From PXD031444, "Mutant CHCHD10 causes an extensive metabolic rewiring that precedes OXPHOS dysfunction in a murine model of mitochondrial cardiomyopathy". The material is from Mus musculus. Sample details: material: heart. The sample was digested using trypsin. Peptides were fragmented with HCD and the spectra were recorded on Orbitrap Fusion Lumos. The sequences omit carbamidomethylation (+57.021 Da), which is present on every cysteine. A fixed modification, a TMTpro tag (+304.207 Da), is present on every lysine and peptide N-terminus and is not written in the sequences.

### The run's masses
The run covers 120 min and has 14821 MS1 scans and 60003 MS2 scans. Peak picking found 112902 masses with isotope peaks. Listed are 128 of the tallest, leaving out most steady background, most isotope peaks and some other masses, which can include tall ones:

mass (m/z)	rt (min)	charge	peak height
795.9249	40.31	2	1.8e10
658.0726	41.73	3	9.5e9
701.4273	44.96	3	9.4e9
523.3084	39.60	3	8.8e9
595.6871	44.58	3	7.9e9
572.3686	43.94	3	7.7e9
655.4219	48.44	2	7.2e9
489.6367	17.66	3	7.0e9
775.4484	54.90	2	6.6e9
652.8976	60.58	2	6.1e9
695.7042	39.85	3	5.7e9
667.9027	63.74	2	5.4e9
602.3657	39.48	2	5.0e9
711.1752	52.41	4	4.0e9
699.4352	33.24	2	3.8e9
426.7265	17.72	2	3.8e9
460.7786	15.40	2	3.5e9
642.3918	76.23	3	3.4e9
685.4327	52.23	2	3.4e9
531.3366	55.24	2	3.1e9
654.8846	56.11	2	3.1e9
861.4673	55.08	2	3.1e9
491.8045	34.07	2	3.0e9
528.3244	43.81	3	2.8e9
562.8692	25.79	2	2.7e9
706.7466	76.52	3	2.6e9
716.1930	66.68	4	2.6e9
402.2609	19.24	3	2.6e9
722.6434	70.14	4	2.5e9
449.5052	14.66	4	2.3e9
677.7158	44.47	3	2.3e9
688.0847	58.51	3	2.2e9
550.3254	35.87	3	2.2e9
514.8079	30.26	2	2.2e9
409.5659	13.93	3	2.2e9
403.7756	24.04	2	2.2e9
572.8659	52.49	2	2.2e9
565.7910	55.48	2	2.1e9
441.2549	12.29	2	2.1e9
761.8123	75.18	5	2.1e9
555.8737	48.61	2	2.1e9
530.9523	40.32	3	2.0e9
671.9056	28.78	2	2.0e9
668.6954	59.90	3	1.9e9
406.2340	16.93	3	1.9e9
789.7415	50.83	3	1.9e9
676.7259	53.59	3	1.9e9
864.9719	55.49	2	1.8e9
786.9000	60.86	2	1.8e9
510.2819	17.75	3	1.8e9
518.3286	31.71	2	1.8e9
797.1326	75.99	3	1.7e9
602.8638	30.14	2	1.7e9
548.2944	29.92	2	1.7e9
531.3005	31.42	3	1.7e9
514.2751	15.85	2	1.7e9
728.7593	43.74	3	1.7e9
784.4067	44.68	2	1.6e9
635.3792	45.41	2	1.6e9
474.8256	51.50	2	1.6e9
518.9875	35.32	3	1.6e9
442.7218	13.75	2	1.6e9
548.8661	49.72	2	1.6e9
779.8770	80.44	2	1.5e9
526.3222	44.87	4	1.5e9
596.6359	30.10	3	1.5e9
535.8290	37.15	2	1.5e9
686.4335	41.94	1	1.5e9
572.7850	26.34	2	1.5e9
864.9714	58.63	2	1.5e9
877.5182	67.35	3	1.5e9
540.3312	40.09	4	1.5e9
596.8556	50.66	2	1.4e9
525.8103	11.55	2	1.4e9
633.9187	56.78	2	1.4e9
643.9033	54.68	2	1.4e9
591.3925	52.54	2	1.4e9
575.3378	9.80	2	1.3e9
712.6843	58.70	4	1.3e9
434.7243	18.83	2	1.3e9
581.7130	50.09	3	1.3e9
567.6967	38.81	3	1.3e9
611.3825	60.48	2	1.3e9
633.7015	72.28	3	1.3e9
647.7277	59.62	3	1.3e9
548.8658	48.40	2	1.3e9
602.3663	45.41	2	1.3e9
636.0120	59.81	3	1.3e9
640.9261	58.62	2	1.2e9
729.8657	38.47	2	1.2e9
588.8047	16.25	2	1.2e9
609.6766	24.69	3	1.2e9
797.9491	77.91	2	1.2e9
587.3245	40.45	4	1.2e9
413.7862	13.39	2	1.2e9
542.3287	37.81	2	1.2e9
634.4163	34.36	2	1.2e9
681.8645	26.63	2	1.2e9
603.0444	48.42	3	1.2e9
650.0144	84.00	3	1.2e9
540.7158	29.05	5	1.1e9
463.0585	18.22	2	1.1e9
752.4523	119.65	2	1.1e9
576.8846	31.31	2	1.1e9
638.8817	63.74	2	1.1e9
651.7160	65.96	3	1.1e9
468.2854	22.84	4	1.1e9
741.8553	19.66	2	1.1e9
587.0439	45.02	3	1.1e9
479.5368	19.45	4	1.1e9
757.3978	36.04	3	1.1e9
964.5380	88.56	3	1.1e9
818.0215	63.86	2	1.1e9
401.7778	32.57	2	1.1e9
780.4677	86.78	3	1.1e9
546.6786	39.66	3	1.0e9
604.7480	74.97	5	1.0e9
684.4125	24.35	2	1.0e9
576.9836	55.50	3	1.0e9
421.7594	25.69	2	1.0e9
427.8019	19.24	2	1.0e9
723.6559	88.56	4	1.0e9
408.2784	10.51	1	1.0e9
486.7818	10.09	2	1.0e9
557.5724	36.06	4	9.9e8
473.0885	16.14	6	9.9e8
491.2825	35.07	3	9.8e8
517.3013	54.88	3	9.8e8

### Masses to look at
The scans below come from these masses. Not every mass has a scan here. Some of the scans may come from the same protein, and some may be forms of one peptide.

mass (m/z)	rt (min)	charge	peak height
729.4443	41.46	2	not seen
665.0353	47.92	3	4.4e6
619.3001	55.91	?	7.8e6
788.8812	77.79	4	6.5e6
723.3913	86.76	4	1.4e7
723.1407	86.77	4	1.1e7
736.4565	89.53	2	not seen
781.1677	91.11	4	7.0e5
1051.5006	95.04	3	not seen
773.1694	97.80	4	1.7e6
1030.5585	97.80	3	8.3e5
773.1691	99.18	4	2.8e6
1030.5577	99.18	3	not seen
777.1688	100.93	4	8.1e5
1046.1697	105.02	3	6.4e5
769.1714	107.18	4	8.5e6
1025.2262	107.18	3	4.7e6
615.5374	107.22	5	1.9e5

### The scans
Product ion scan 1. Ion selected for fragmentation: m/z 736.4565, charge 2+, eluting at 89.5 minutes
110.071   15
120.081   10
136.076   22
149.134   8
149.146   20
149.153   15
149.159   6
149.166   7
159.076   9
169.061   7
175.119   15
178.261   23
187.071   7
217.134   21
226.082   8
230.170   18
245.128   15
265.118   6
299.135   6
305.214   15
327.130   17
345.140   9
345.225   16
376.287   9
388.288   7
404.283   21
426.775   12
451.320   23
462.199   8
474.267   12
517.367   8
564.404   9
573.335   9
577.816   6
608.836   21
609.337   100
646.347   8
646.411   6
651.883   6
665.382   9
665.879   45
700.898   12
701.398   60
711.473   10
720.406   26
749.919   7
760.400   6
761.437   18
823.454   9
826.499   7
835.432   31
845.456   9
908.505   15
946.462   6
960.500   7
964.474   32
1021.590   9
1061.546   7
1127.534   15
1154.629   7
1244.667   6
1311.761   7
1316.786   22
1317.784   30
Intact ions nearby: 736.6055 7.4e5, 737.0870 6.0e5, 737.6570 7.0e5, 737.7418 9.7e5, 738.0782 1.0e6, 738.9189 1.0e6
Ion assignments: 120.081 [imm F], 305.214 [whole tag], 376.287 [a1], 404.283 [b1], 451.320 [y1], 517.367 [b2], 564.404 [y2], 646.411 [b3], 711.473 [y3], 761.437 [b4], 826.499 [y4], 908.505 [b5], 1021.590 [b6]
Sequence: VLEDFLK, confident
Protein: 6-phosphofructo-2-kinase/fructose-2,6-bisphosphatase 1 (Pfkfb1, P70266)

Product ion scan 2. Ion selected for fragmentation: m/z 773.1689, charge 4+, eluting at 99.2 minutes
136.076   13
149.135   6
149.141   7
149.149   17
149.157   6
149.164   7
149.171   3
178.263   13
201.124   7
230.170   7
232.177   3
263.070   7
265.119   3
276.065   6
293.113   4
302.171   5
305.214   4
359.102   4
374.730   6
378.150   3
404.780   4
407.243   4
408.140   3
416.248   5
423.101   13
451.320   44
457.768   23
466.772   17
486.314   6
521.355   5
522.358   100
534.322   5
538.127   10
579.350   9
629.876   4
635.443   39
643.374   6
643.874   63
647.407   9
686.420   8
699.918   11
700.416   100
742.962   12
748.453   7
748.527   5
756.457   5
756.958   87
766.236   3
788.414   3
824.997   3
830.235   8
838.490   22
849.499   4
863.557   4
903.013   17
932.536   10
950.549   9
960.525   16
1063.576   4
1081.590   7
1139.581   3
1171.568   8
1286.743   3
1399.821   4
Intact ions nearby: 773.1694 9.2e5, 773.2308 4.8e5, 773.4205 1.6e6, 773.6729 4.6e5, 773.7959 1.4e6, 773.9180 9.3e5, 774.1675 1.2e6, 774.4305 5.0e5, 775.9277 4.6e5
Ion assignments: 136.076 [imm Y], 263.070 [internal M(+15.99)D], 265.119 [internal YE-CO], 276.065 [internal DC], 293.113 [internal YE], 305.214 [whole tag], 404.780 [b2++], 408.140 [internal YED], 423.101 [internal DCM(+15.99)], 451.320 [y1], 486.314 [b3++], 522.358 [y2], 538.127 [internal DCM(+15.99)D], 579.350 [b4++], 635.443 [y3], 643.874 [b5++], 700.416 [b6++], 748.527 [y4], 756.958 [b7++], 838.490 [b8++], 863.557 [y5], 903.013 [b9++], 960.525 [b10++], 1171.568 [b13++], 1286.743 [b5], 1399.821 [b6]
Sequence: AKYWELIYEDCM(+15.99)DLIAK, confident
Protein: Citrate synthase, mitochondrial (Cs, Q9CZU6)

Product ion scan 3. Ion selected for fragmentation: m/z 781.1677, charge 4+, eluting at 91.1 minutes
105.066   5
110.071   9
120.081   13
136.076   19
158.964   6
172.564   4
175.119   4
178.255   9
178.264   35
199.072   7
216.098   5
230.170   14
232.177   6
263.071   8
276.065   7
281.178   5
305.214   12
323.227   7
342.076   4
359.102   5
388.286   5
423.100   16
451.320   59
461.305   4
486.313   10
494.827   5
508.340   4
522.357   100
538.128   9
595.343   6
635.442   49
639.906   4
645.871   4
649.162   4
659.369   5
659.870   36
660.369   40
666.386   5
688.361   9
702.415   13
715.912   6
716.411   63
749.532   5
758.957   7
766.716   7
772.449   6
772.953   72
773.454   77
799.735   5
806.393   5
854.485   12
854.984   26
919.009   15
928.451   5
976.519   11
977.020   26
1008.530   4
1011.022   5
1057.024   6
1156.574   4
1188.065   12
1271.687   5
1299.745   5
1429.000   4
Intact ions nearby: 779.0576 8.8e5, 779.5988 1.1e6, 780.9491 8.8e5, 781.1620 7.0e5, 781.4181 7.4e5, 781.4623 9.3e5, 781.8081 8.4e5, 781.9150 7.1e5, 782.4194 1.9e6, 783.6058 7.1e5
Against scan 2, the neutral mass is about 32.00 Da heavier. Shared peaks include scan 2's b3++, y1, y2 and y3. Shifted by that mass, divided by the ion's charge: that scan's b4++ to 595.343, b5++ to 659.870, b6++ to 716.411, b7++ to 772.953, b8++ to 854.485.
Ion assignments: 136.076 [imm Y], 263.071 [internal M(+15.99)D], 276.065 [internal DC], 305.214 [whole tag], 423.100 [internal DCM(+15.99)], 451.320 [y1], 486.313 [b3++], 522.357 [y2], 538.128 [internal DCM(+15.99)D], 595.343 [b4++], 635.442 [y3], 659.870 [b5++], 660.369 [b5++ isotope], 716.411 [b6++], 772.953 [b7++], 773.454 [b7++ isotope], 854.485 [b8++], 919.009 [b9++], 976.519 [b10++], 977.020 [b10++ isotope]
Sequence: AKYW(+31.99)ELIYEDCM(+15.99)DLIAK, fairly confident
Protein: Citrate synthase, mitochondrial (Cs, Q9CZU6)

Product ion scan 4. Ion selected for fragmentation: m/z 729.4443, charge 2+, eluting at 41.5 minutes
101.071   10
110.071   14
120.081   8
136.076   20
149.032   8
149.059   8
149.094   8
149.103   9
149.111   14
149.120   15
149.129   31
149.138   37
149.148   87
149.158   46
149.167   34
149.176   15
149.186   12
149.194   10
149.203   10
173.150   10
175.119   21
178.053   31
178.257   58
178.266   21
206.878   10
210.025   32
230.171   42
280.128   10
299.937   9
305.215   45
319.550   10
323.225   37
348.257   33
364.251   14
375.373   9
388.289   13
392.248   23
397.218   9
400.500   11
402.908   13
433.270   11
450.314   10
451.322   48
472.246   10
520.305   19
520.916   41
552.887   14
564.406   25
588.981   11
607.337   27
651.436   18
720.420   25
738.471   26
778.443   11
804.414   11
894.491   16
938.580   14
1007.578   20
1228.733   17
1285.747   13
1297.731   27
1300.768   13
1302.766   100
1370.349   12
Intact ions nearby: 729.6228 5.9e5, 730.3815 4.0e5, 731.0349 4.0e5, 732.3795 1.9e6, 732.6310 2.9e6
Ion assignments: 101.071 [imm Q], 305.215 [whole tag], 364.251 [a1], 392.248 [b1], 451.322 [y1], 520.305 [b2], 564.406 [y2], 607.337 [b3], 651.436 [y3], 720.420 [b4], 738.471 [y4], 894.491 [b6], 938.580 [y6], 1007.578 [b7]
Sequence: SQSISSLK, confident
Protein: 6-phosphofructo-2-kinase/fructose-2,6-bisphosphatase 1 (Pfkfb1, P70266)

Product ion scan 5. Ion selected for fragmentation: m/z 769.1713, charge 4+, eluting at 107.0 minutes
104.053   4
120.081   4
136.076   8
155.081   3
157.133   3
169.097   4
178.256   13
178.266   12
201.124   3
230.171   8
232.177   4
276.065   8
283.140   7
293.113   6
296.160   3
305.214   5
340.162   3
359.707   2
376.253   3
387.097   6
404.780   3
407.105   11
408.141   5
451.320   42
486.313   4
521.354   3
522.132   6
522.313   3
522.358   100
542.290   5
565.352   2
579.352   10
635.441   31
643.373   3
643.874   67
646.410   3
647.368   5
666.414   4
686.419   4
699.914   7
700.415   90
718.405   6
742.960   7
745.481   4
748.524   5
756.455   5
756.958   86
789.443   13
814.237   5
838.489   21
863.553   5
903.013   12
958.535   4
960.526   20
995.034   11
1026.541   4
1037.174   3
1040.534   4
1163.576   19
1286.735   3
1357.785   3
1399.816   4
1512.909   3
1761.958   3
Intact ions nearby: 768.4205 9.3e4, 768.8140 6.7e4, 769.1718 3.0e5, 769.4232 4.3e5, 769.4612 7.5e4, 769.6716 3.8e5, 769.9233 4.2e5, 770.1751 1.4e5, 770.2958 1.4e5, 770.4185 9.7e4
Against scan 2, this peptide measures about 15.99 Da lighter. The peaks in common include that scan's b8++, b9++, b10++, y1, y2, y3, y4 and y5. Shifted by that mass, divided by the ion's charge: that scan's b13++ to 1163.576.
Ion assignments: 104.053 [imm M], 136.076 [imm Y], 276.065 [internal DC], 293.113 [internal YE], 305.214 [whole tag], 376.253 [b1], 404.780 [b2++], 407.105 [internal DCM], 408.141 [internal YED], 451.320 [y1], 486.313 [b3++], 522.132 [internal DCMD], 522.358 [y2], 579.352 [b4++], 635.441 [y3], 643.874 [b5++], 700.415 [b6++], 748.524 [y4], 756.958 [b7++], 838.489 [b8++], 863.553 [y5], 903.013 [b9++], 960.526 [b10++], 1040.534 [b11++], 1163.576 [b13++], 1286.735 [b5], 1399.816 [b6], 1512.909 [b7]
Sequence: AKYWELIYEDCMDLIAK, confident
Protein: Citrate synthase, mitochondrial (Cs, Q9CZU6)

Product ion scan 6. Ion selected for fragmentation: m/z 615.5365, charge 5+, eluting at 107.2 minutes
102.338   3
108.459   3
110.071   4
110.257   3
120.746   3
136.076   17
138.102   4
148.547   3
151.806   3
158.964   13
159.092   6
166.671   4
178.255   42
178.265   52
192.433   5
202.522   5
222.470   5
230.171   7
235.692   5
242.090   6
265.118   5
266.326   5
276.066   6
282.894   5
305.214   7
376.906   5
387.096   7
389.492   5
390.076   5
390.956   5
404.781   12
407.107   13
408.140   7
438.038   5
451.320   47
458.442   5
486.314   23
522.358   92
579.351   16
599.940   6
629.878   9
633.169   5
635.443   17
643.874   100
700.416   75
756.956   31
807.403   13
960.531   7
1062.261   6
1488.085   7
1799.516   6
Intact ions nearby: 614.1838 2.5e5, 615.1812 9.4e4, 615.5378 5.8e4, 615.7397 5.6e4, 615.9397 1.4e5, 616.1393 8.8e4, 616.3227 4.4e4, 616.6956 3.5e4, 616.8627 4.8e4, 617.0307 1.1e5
Same neutral mass as scan 5, at another charge and at about the same time. The peaks in common include that scan's b4++, b5++, b6++, b7++, b10++, y1, y2 and y3.
Ion assignments: 136.076 [imm Y], 159.092 [imm W], 276.066 [internal DC], 305.214 [whole tag], 404.781 [b2++], 407.107 [internal DCM], 408.140 [internal YED], 451.320 [y1], 486.314 [b3++], 522.358 [y2], 579.351 [b4++], 635.443 [y3], 643.874 [b5++], 700.416 [b6++], 756.956 [b7++], 960.531 [b10++]
Sequence: AKYWELIYEDCMDLIAK, confident
Protein: Citrate synthase, mitochondrial (Cs, Q9CZU6)

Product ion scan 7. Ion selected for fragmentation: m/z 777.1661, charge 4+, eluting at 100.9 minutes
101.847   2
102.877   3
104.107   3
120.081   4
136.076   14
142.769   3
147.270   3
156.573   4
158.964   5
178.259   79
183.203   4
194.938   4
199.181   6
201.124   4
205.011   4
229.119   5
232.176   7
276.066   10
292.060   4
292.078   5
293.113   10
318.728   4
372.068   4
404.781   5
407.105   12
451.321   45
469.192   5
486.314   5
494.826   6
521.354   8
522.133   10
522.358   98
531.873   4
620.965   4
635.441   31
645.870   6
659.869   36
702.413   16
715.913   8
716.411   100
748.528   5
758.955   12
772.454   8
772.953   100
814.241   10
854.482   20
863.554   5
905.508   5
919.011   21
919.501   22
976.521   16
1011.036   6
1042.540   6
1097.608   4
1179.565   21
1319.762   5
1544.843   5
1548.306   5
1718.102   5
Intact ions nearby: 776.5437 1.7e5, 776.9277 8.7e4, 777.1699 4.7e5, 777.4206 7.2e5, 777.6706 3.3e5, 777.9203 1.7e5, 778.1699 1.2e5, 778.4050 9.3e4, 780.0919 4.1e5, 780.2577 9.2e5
Compared with scan 3, the neutral mass is about 16.01 Da lighter. The peaks in common include scan 3's b6++, b7++, b8++, b9++, b10++, y1, y2 and y3.
Ion assignments: 136.076 [imm Y], 201.124 [internal DL-CO], 229.119 [internal DL], 276.066 [internal DC], 292.078 [internal CM], 293.113 [internal YE], 404.781 [b2++], 407.105 [internal DCM], 451.321 [y1], 486.314 [b3++], 522.133 [internal DCMD], 522.358 [y2], 635.441 [y3], 659.869 [b5++], 716.411 [b6++], 748.528 [y4], 772.953 [b7++], 854.482 [b8++], 863.554 [y5], 919.011 [b9++], 976.521 [b10++], 1179.565 [b13++]
Sequence: AKYW(+31.99)ELIYEDCMDLIAK, fairly confident
Protein: Citrate synthase, mitochondrial (Cs, Q9CZU6)

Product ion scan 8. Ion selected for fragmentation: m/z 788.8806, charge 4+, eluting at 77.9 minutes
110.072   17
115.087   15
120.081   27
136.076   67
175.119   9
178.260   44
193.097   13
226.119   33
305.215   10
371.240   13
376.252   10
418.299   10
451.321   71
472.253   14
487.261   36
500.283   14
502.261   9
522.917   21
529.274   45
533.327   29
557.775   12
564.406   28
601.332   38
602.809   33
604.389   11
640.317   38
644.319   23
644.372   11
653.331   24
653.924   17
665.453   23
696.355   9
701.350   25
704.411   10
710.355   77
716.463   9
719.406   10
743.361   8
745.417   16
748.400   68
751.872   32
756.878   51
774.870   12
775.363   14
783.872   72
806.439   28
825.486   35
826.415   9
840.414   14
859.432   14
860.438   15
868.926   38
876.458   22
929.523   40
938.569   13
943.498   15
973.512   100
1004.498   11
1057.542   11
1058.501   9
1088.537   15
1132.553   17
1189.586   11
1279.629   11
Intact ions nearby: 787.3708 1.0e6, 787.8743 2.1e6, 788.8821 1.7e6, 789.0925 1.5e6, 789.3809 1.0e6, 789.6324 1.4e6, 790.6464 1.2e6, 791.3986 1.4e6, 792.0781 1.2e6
Ion assignments: 110.072 [imm H], 120.081 [imm F], 136.076 [imm Y], 175.119 [y1], 305.215 [whole tag], 371.240 [y3-CH4SO], 418.299 [b1], 472.253 [b5++], 500.283 [y4-CH4SO], 529.274 [b6++], 533.327 [b2], 601.332 [y5-CH4SO], 602.809 [b7++], 653.331 [b8++], 701.350 [b9-H2O++], 710.355 [b9++], 719.406 [b3], 748.400 [y6-CH4SO], 774.870 [b10-H2O++], 775.363 [b10-NH3++], 783.872 [b10++], 806.439 [b4], 840.414 [b11++], 868.926 [b12++], 876.458 [y7-CH4SO], 943.498 [b5], 973.512 [y8-CH4SO], 1057.542 [b6], 1058.501 [b15++], 1088.537 [y9-CH4SO], 1189.586 [y10-CH4SO]
Sequence: LDWSHNFTNM(+15.99)LGYTDPQFTELM(+15.99)R, fairly confident
Protein: Citrate synthase, mitochondrial (Cs, Q9CZU6)

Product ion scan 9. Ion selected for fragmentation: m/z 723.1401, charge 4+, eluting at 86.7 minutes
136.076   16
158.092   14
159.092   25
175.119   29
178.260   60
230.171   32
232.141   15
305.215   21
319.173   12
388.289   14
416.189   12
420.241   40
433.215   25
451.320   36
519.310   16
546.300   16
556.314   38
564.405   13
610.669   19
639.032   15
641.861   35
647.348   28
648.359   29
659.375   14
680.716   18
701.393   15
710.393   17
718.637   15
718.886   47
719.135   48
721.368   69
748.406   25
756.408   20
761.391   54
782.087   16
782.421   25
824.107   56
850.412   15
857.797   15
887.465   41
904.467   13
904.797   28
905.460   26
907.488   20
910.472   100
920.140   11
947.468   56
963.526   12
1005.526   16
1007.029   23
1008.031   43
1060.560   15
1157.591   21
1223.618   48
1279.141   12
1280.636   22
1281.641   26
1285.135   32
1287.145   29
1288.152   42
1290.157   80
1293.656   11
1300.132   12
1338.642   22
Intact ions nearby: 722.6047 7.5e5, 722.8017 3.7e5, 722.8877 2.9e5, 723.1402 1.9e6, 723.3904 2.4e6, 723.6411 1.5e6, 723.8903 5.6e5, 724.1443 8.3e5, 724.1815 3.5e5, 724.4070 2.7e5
Ion assignments: 136.076 [imm Y], 158.092 [y1-NH3], 159.092 [imm W], 175.119 [y1], 232.141 [y2], 305.215 [whole tag], 319.173 [y3], 416.189 [y4-NH3], 420.241 [b1], 433.215 [y4], 519.310 [b2], 546.300 [y5], 556.314 [b9+++], 610.669 [b10+++], 641.861 [b6++], 647.348 [y6], 648.359 [b11+++], 680.716 [y14+++], 710.393 [b12+++], 718.637 [p-H2O++++], 718.886 [p-NH3++++], 719.135 [p-NH3++++ isotope], 721.368 [b4], 748.406 [b13+++], 761.391 [y7], 782.087 [b14+++], 782.421 [b14+++ isotope], 824.107 [y18+++], 850.412 [b5], 857.797 [b16+++], 947.468 [y8], 963.526 [b11-NH3++], 1060.560 [y9], 1223.618 [y10], 1338.642 [y11]
Sequence: DVSDEKLRDYIWNTLNSGR, confident
Protein: Citrate synthase, mitochondrial (Cs, Q9CZU6)

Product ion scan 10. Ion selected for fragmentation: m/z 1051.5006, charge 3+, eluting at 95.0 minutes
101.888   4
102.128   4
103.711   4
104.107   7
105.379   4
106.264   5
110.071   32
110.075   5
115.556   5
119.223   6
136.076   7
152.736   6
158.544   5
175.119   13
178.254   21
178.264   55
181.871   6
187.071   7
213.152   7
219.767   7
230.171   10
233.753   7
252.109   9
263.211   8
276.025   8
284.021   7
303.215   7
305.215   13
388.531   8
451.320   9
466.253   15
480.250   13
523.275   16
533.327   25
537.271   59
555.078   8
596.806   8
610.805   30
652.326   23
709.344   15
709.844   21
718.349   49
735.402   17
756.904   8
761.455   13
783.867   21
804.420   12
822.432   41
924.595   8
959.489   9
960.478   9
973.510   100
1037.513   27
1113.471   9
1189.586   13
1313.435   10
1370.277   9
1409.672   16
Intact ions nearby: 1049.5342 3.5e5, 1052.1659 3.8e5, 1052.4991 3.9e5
Ion assignments: 110.071 [imm H], 136.076 [imm Y], 175.119 [y1], 252.109 [internal HN], 305.215 [whole tag], 480.250 [b5++], 533.327 [b2], 537.271 [b6++], 610.805 [b7++], 652.326 [b8-H2O++], 709.344 [b9-H2O++], 709.844 [b9-NH3++], 718.349 [b9++], 735.402 [b3], 783.867 [b10++], 804.420 [b4-H2O], 822.432 [b4], 959.489 [b5], 973.510 [y8-CH4SO], 1037.513 [y8], 1189.586 [y10-CH4SO], 1409.672 [y12-CH4SO]
Sequence: LDW(+15.99)SHNFTNMLGYTDPQFTELM(+15.99)R, doubtful
Protein: Citrate synthase, mitochondrial (Cs, Q9CZU6), if the peptide is right

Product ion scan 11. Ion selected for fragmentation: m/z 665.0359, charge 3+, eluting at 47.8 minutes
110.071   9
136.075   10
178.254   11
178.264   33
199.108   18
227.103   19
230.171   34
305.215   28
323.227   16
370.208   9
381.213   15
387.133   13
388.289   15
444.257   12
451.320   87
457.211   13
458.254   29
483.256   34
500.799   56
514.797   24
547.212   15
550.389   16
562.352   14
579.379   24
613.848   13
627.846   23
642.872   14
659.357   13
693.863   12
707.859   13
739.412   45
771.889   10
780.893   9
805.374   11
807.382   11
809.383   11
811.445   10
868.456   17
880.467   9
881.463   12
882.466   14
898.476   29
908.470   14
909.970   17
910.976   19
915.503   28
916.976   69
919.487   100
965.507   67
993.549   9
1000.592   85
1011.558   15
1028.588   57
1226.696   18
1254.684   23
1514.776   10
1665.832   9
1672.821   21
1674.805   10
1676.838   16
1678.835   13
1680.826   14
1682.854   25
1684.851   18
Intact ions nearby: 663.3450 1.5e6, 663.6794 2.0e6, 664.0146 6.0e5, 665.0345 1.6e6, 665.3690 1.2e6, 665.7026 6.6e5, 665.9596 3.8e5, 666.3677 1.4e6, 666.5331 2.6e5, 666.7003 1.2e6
Ion assignments: 136.075 [imm Y], 305.215 [whole tag], 370.208 [y3++], 387.133 [internal PEC], 451.320 [y1], 458.254 [b5++], 483.256 [y5++], 514.797 [b6++], 562.352 [y2-NH3], 579.379 [y2], 627.846 [b8++], 659.357 [p-NH3+++], 707.859 [b9++], 739.412 [y3], 771.889 [b10++], 811.445 [b4-NH3], 868.456 [y4], 898.476 [b5-NH3], 915.503 [b5], 965.507 [y5], 1000.592 [a6], 1011.558 [b6-NH3], 1028.588 [b6], 1254.684 [b8]
Sequence: FRGYSIPECQK, confident
Protein: Citrate synthase, mitochondrial (Cs, Q9CZU6)

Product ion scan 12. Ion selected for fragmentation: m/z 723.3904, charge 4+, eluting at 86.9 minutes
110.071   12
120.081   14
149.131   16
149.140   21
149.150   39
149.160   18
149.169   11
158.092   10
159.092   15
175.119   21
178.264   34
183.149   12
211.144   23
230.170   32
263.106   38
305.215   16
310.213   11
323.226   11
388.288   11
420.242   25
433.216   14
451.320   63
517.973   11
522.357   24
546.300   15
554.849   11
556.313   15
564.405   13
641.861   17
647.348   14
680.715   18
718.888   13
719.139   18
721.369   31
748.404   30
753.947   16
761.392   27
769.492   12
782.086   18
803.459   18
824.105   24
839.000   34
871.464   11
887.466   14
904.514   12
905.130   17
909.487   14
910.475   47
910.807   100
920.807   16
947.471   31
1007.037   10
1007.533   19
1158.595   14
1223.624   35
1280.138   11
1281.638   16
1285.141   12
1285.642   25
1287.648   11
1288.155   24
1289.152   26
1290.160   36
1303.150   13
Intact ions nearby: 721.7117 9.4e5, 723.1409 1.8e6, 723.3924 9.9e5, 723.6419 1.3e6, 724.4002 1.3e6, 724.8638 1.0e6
Ion assignments: 158.092 [y1-NH3], 159.092 [imm W], 175.119 [y1], 305.215 [whole tag], 420.242 [b1], 433.216 [y4], 517.973 [b8+++], 546.300 [y5], 556.313 [b9+++], 641.861 [b6++], 647.348 [y6], 680.715 [y14+++], 718.888 [p-NH3++++], 719.139 [p-NH3++++ isotope], 721.369 [b4], 748.404 [b13+++], 761.392 [y7], 782.086 [b14+++], 824.105 [y18+++], 947.471 [y8], 1223.624 [y10]
Sequence: DVSDEKLRDYIWNTLNSGR via the M+1 peak, confident
Protein: Citrate synthase, mitochondrial (Cs, Q9CZU6)

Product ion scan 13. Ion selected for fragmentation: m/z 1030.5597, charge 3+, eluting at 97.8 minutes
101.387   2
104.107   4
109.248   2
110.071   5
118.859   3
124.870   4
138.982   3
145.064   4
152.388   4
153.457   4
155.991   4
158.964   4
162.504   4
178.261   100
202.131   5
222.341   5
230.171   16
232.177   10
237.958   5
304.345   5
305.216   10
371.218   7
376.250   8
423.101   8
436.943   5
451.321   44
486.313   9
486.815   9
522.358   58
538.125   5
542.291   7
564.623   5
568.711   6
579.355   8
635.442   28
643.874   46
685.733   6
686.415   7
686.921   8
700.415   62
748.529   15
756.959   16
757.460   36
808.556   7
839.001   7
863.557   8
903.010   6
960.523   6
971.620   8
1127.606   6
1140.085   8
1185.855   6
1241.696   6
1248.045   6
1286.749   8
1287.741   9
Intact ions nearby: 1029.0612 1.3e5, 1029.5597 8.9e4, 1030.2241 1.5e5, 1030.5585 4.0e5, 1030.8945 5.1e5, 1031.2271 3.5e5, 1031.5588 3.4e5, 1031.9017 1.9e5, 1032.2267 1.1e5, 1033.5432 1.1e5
Same neutral mass as scan 2, in a different charge state. The peaks in common include scan 2's b7++, b9++, b10++, y1, y2, y3, y4 and y5.
Ion assignments: 305.216 [whole tag], 376.250 [b1], 423.101 [internal DCM(+15.99)], 451.321 [y1], 486.313 [b3++], 486.815 [b3++ isotope], 522.358 [y2], 538.125 [internal DCM(+15.99)D], 579.355 [b4++], 635.442 [y3], 643.874 [b5++], 700.415 [b6++], 748.529 [y4], 756.959 [b7++], 808.556 [b2], 863.557 [y5], 903.010 [b9++], 960.523 [b10++], 971.620 [b3], 1286.749 [b5], 1287.741 [b5 isotope]
Sequence: AKYWELIYEDCM(+15.99)DLIAK, confident
Protein: Citrate synthase, mitochondrial (Cs, Q9CZU6)

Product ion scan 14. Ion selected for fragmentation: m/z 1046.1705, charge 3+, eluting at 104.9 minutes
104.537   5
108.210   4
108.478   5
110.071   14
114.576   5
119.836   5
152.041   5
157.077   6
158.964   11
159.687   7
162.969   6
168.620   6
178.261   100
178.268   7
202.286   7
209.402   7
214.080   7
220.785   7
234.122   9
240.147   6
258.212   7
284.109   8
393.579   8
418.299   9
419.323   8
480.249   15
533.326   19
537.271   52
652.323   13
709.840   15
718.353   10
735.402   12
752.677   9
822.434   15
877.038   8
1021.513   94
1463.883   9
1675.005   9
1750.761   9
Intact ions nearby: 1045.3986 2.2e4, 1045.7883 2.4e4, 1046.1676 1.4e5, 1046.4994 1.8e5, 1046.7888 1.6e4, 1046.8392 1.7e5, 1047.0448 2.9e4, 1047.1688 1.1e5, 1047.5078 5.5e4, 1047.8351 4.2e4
Ion assignments: 110.071 [imm H], 418.299 [b1], 480.249 [b5++], 533.326 [b2], 537.271 [b6++], 652.323 [b8-H2O++], 709.840 [b9-NH3++], 718.353 [b9++], 735.402 [b3], 822.434 [b4], 1021.513 [y8]
Sequence: LDW(+15.99)SHNFTNMLGYTDPQFTELMR, tentative
Protein: Citrate synthase, mitochondrial (Cs, Q9CZU6), if the peptide is right

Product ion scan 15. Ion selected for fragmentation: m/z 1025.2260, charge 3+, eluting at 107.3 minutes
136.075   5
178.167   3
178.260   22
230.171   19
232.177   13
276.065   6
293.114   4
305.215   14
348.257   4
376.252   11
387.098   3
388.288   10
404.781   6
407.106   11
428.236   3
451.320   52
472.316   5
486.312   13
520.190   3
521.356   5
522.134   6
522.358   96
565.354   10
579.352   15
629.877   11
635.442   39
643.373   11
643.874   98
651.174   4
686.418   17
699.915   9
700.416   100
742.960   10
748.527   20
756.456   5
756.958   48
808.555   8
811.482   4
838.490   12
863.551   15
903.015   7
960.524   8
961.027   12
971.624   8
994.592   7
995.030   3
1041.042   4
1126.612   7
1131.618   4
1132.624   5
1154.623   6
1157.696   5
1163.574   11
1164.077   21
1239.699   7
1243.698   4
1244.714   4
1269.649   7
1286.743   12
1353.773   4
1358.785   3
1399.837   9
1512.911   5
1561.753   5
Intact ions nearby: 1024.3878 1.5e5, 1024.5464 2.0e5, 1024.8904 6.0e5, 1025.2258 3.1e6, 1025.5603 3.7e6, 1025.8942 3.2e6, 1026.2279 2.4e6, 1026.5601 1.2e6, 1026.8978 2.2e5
The same neutral mass as scan 5, in a different charge state and at about the same time. Shared peaks include that scan's b9++, b10++, b13++, y1, y2, y3, y4 and y5.
Ion assignments: 136.075 [imm Y], 276.065 [internal DC], 293.114 [internal YE], 305.215 [whole tag], 348.257 [a1], 376.252 [b1], 404.781 [b2++], 407.106 [internal DCM], 451.320 [y1], 486.312 [b3++], 520.190 [internal CMDL], 522.134 [internal DCMD], 522.358 [y2], 579.352 [b4++], 635.442 [y3], 643.874 [b5++], 700.416 [b6++], 748.527 [y4], 756.958 [b7++], 808.555 [b2], 838.490 [b8++], 863.551 [y5], 903.015 [b9++], 960.524 [b10++], 961.027 [b10++ isotope], 971.624 [b3], 994.592 [y6], 1154.623 [y7], 1157.696 [b4], 1163.574 [b13++], 1164.077 [b13++ isotope], 1269.649 [y8], 1286.743 [b5], 1399.837 [b6], 1512.911 [b7], 1561.753 [y10]
Sequence: AKYWELIYEDCMDLIAK, confident
Protein: Citrate synthase, mitochondrial (Cs, Q9CZU6)

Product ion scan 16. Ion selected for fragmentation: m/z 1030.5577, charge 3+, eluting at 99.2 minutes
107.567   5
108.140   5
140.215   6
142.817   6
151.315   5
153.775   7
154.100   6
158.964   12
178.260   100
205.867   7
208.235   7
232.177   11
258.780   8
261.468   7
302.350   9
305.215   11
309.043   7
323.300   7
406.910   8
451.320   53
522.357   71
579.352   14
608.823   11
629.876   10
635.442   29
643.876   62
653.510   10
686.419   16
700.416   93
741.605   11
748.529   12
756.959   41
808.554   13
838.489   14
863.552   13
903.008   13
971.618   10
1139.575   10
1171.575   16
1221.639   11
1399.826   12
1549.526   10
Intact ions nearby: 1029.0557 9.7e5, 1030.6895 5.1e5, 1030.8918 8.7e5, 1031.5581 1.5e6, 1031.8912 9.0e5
The same neutral mass as scan 2, in a different charge state and at about the same time. Recurring here: scan 2's b8++, b9++, b13++, y1, y2, y3, y4 and y5.
Ion assignments: 305.215 [whole tag], 451.320 [y1], 522.357 [y2], 579.352 [b4++], 635.442 [y3], 643.876 [b5++], 700.416 [b6++], 748.529 [y4], 756.959 [b7++], 808.554 [b2], 838.489 [b8++], 863.552 [y5], 903.008 [b9++], 971.618 [b3], 1171.575 [b13++], 1399.826 [b6]
Sequence: AKYWELIYEDCM(+15.99)DLIAK, confident
Protein: Citrate synthase, mitochondrial (Cs, Q9CZU6)

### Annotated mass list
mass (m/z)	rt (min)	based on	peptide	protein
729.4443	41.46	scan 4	SQSISSLK	Pfkfb1
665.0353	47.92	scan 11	FRGYSIPECQK	Cs
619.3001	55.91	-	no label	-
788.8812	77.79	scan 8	LDWSHNFTNM(+15.99)LGYTDPQFTELM(+15.99)R	Cs
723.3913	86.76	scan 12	DVSDEKLRDYIWNTLNSGR via the M+1 peak	Cs
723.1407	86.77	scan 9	DVSDEKLRDYIWNTLNSGR	Cs
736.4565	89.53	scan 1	VLEDFLK	Pfkfb1
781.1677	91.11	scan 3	AKYW(+31.99)ELIYEDCM(+15.99)DLIAK	Cs
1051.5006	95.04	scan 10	LDW(+15.99)SHNFTNMLGYTDPQFTELM(+15.99)R (only a guess)	Cs, if the peptide is right
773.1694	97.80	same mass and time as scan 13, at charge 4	AKYWELIYEDCM(+15.99)DLIAK	Cs
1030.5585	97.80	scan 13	AKYWELIYEDCM(+15.99)DLIAK	Cs
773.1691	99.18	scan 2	AKYWELIYEDCM(+15.99)DLIAK	Cs
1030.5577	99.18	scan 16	AKYWELIYEDCM(+15.99)DLIAK	Cs
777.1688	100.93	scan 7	AKYW(+31.99)ELIYEDCMDLIAK	Cs
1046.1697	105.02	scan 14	LDW(+15.99)SHNFTNMLGYTDPQFTELMR (only a guess)	Cs, if the peptide is right
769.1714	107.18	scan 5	AKYWELIYEDCMDLIAK	Cs
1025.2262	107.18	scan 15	AKYWELIYEDCMDLIAK	Cs
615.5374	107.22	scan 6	AKYWELIYEDCMDLIAK	Cs

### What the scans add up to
- Scans 1 and 4: 2 peptides of 6-phosphofructo-2-kinase/fructose-2,6-bisphosphatase 1 (Pfkfb1, P70266). These scans cover residues 189-195 and 293-300 of its 471 residues.
- Scans 2, 3, 5, 6, 7, 8, 9, 11, 12, 13, 15 and 16: 4 peptides of Citrate synthase, mitochondrial (Cs, Q9CZU6). These scans cover residues 93-103, 192-208, 234-256 and 322-340 of its 464 residues. Scans 10 and 14 may belong here too.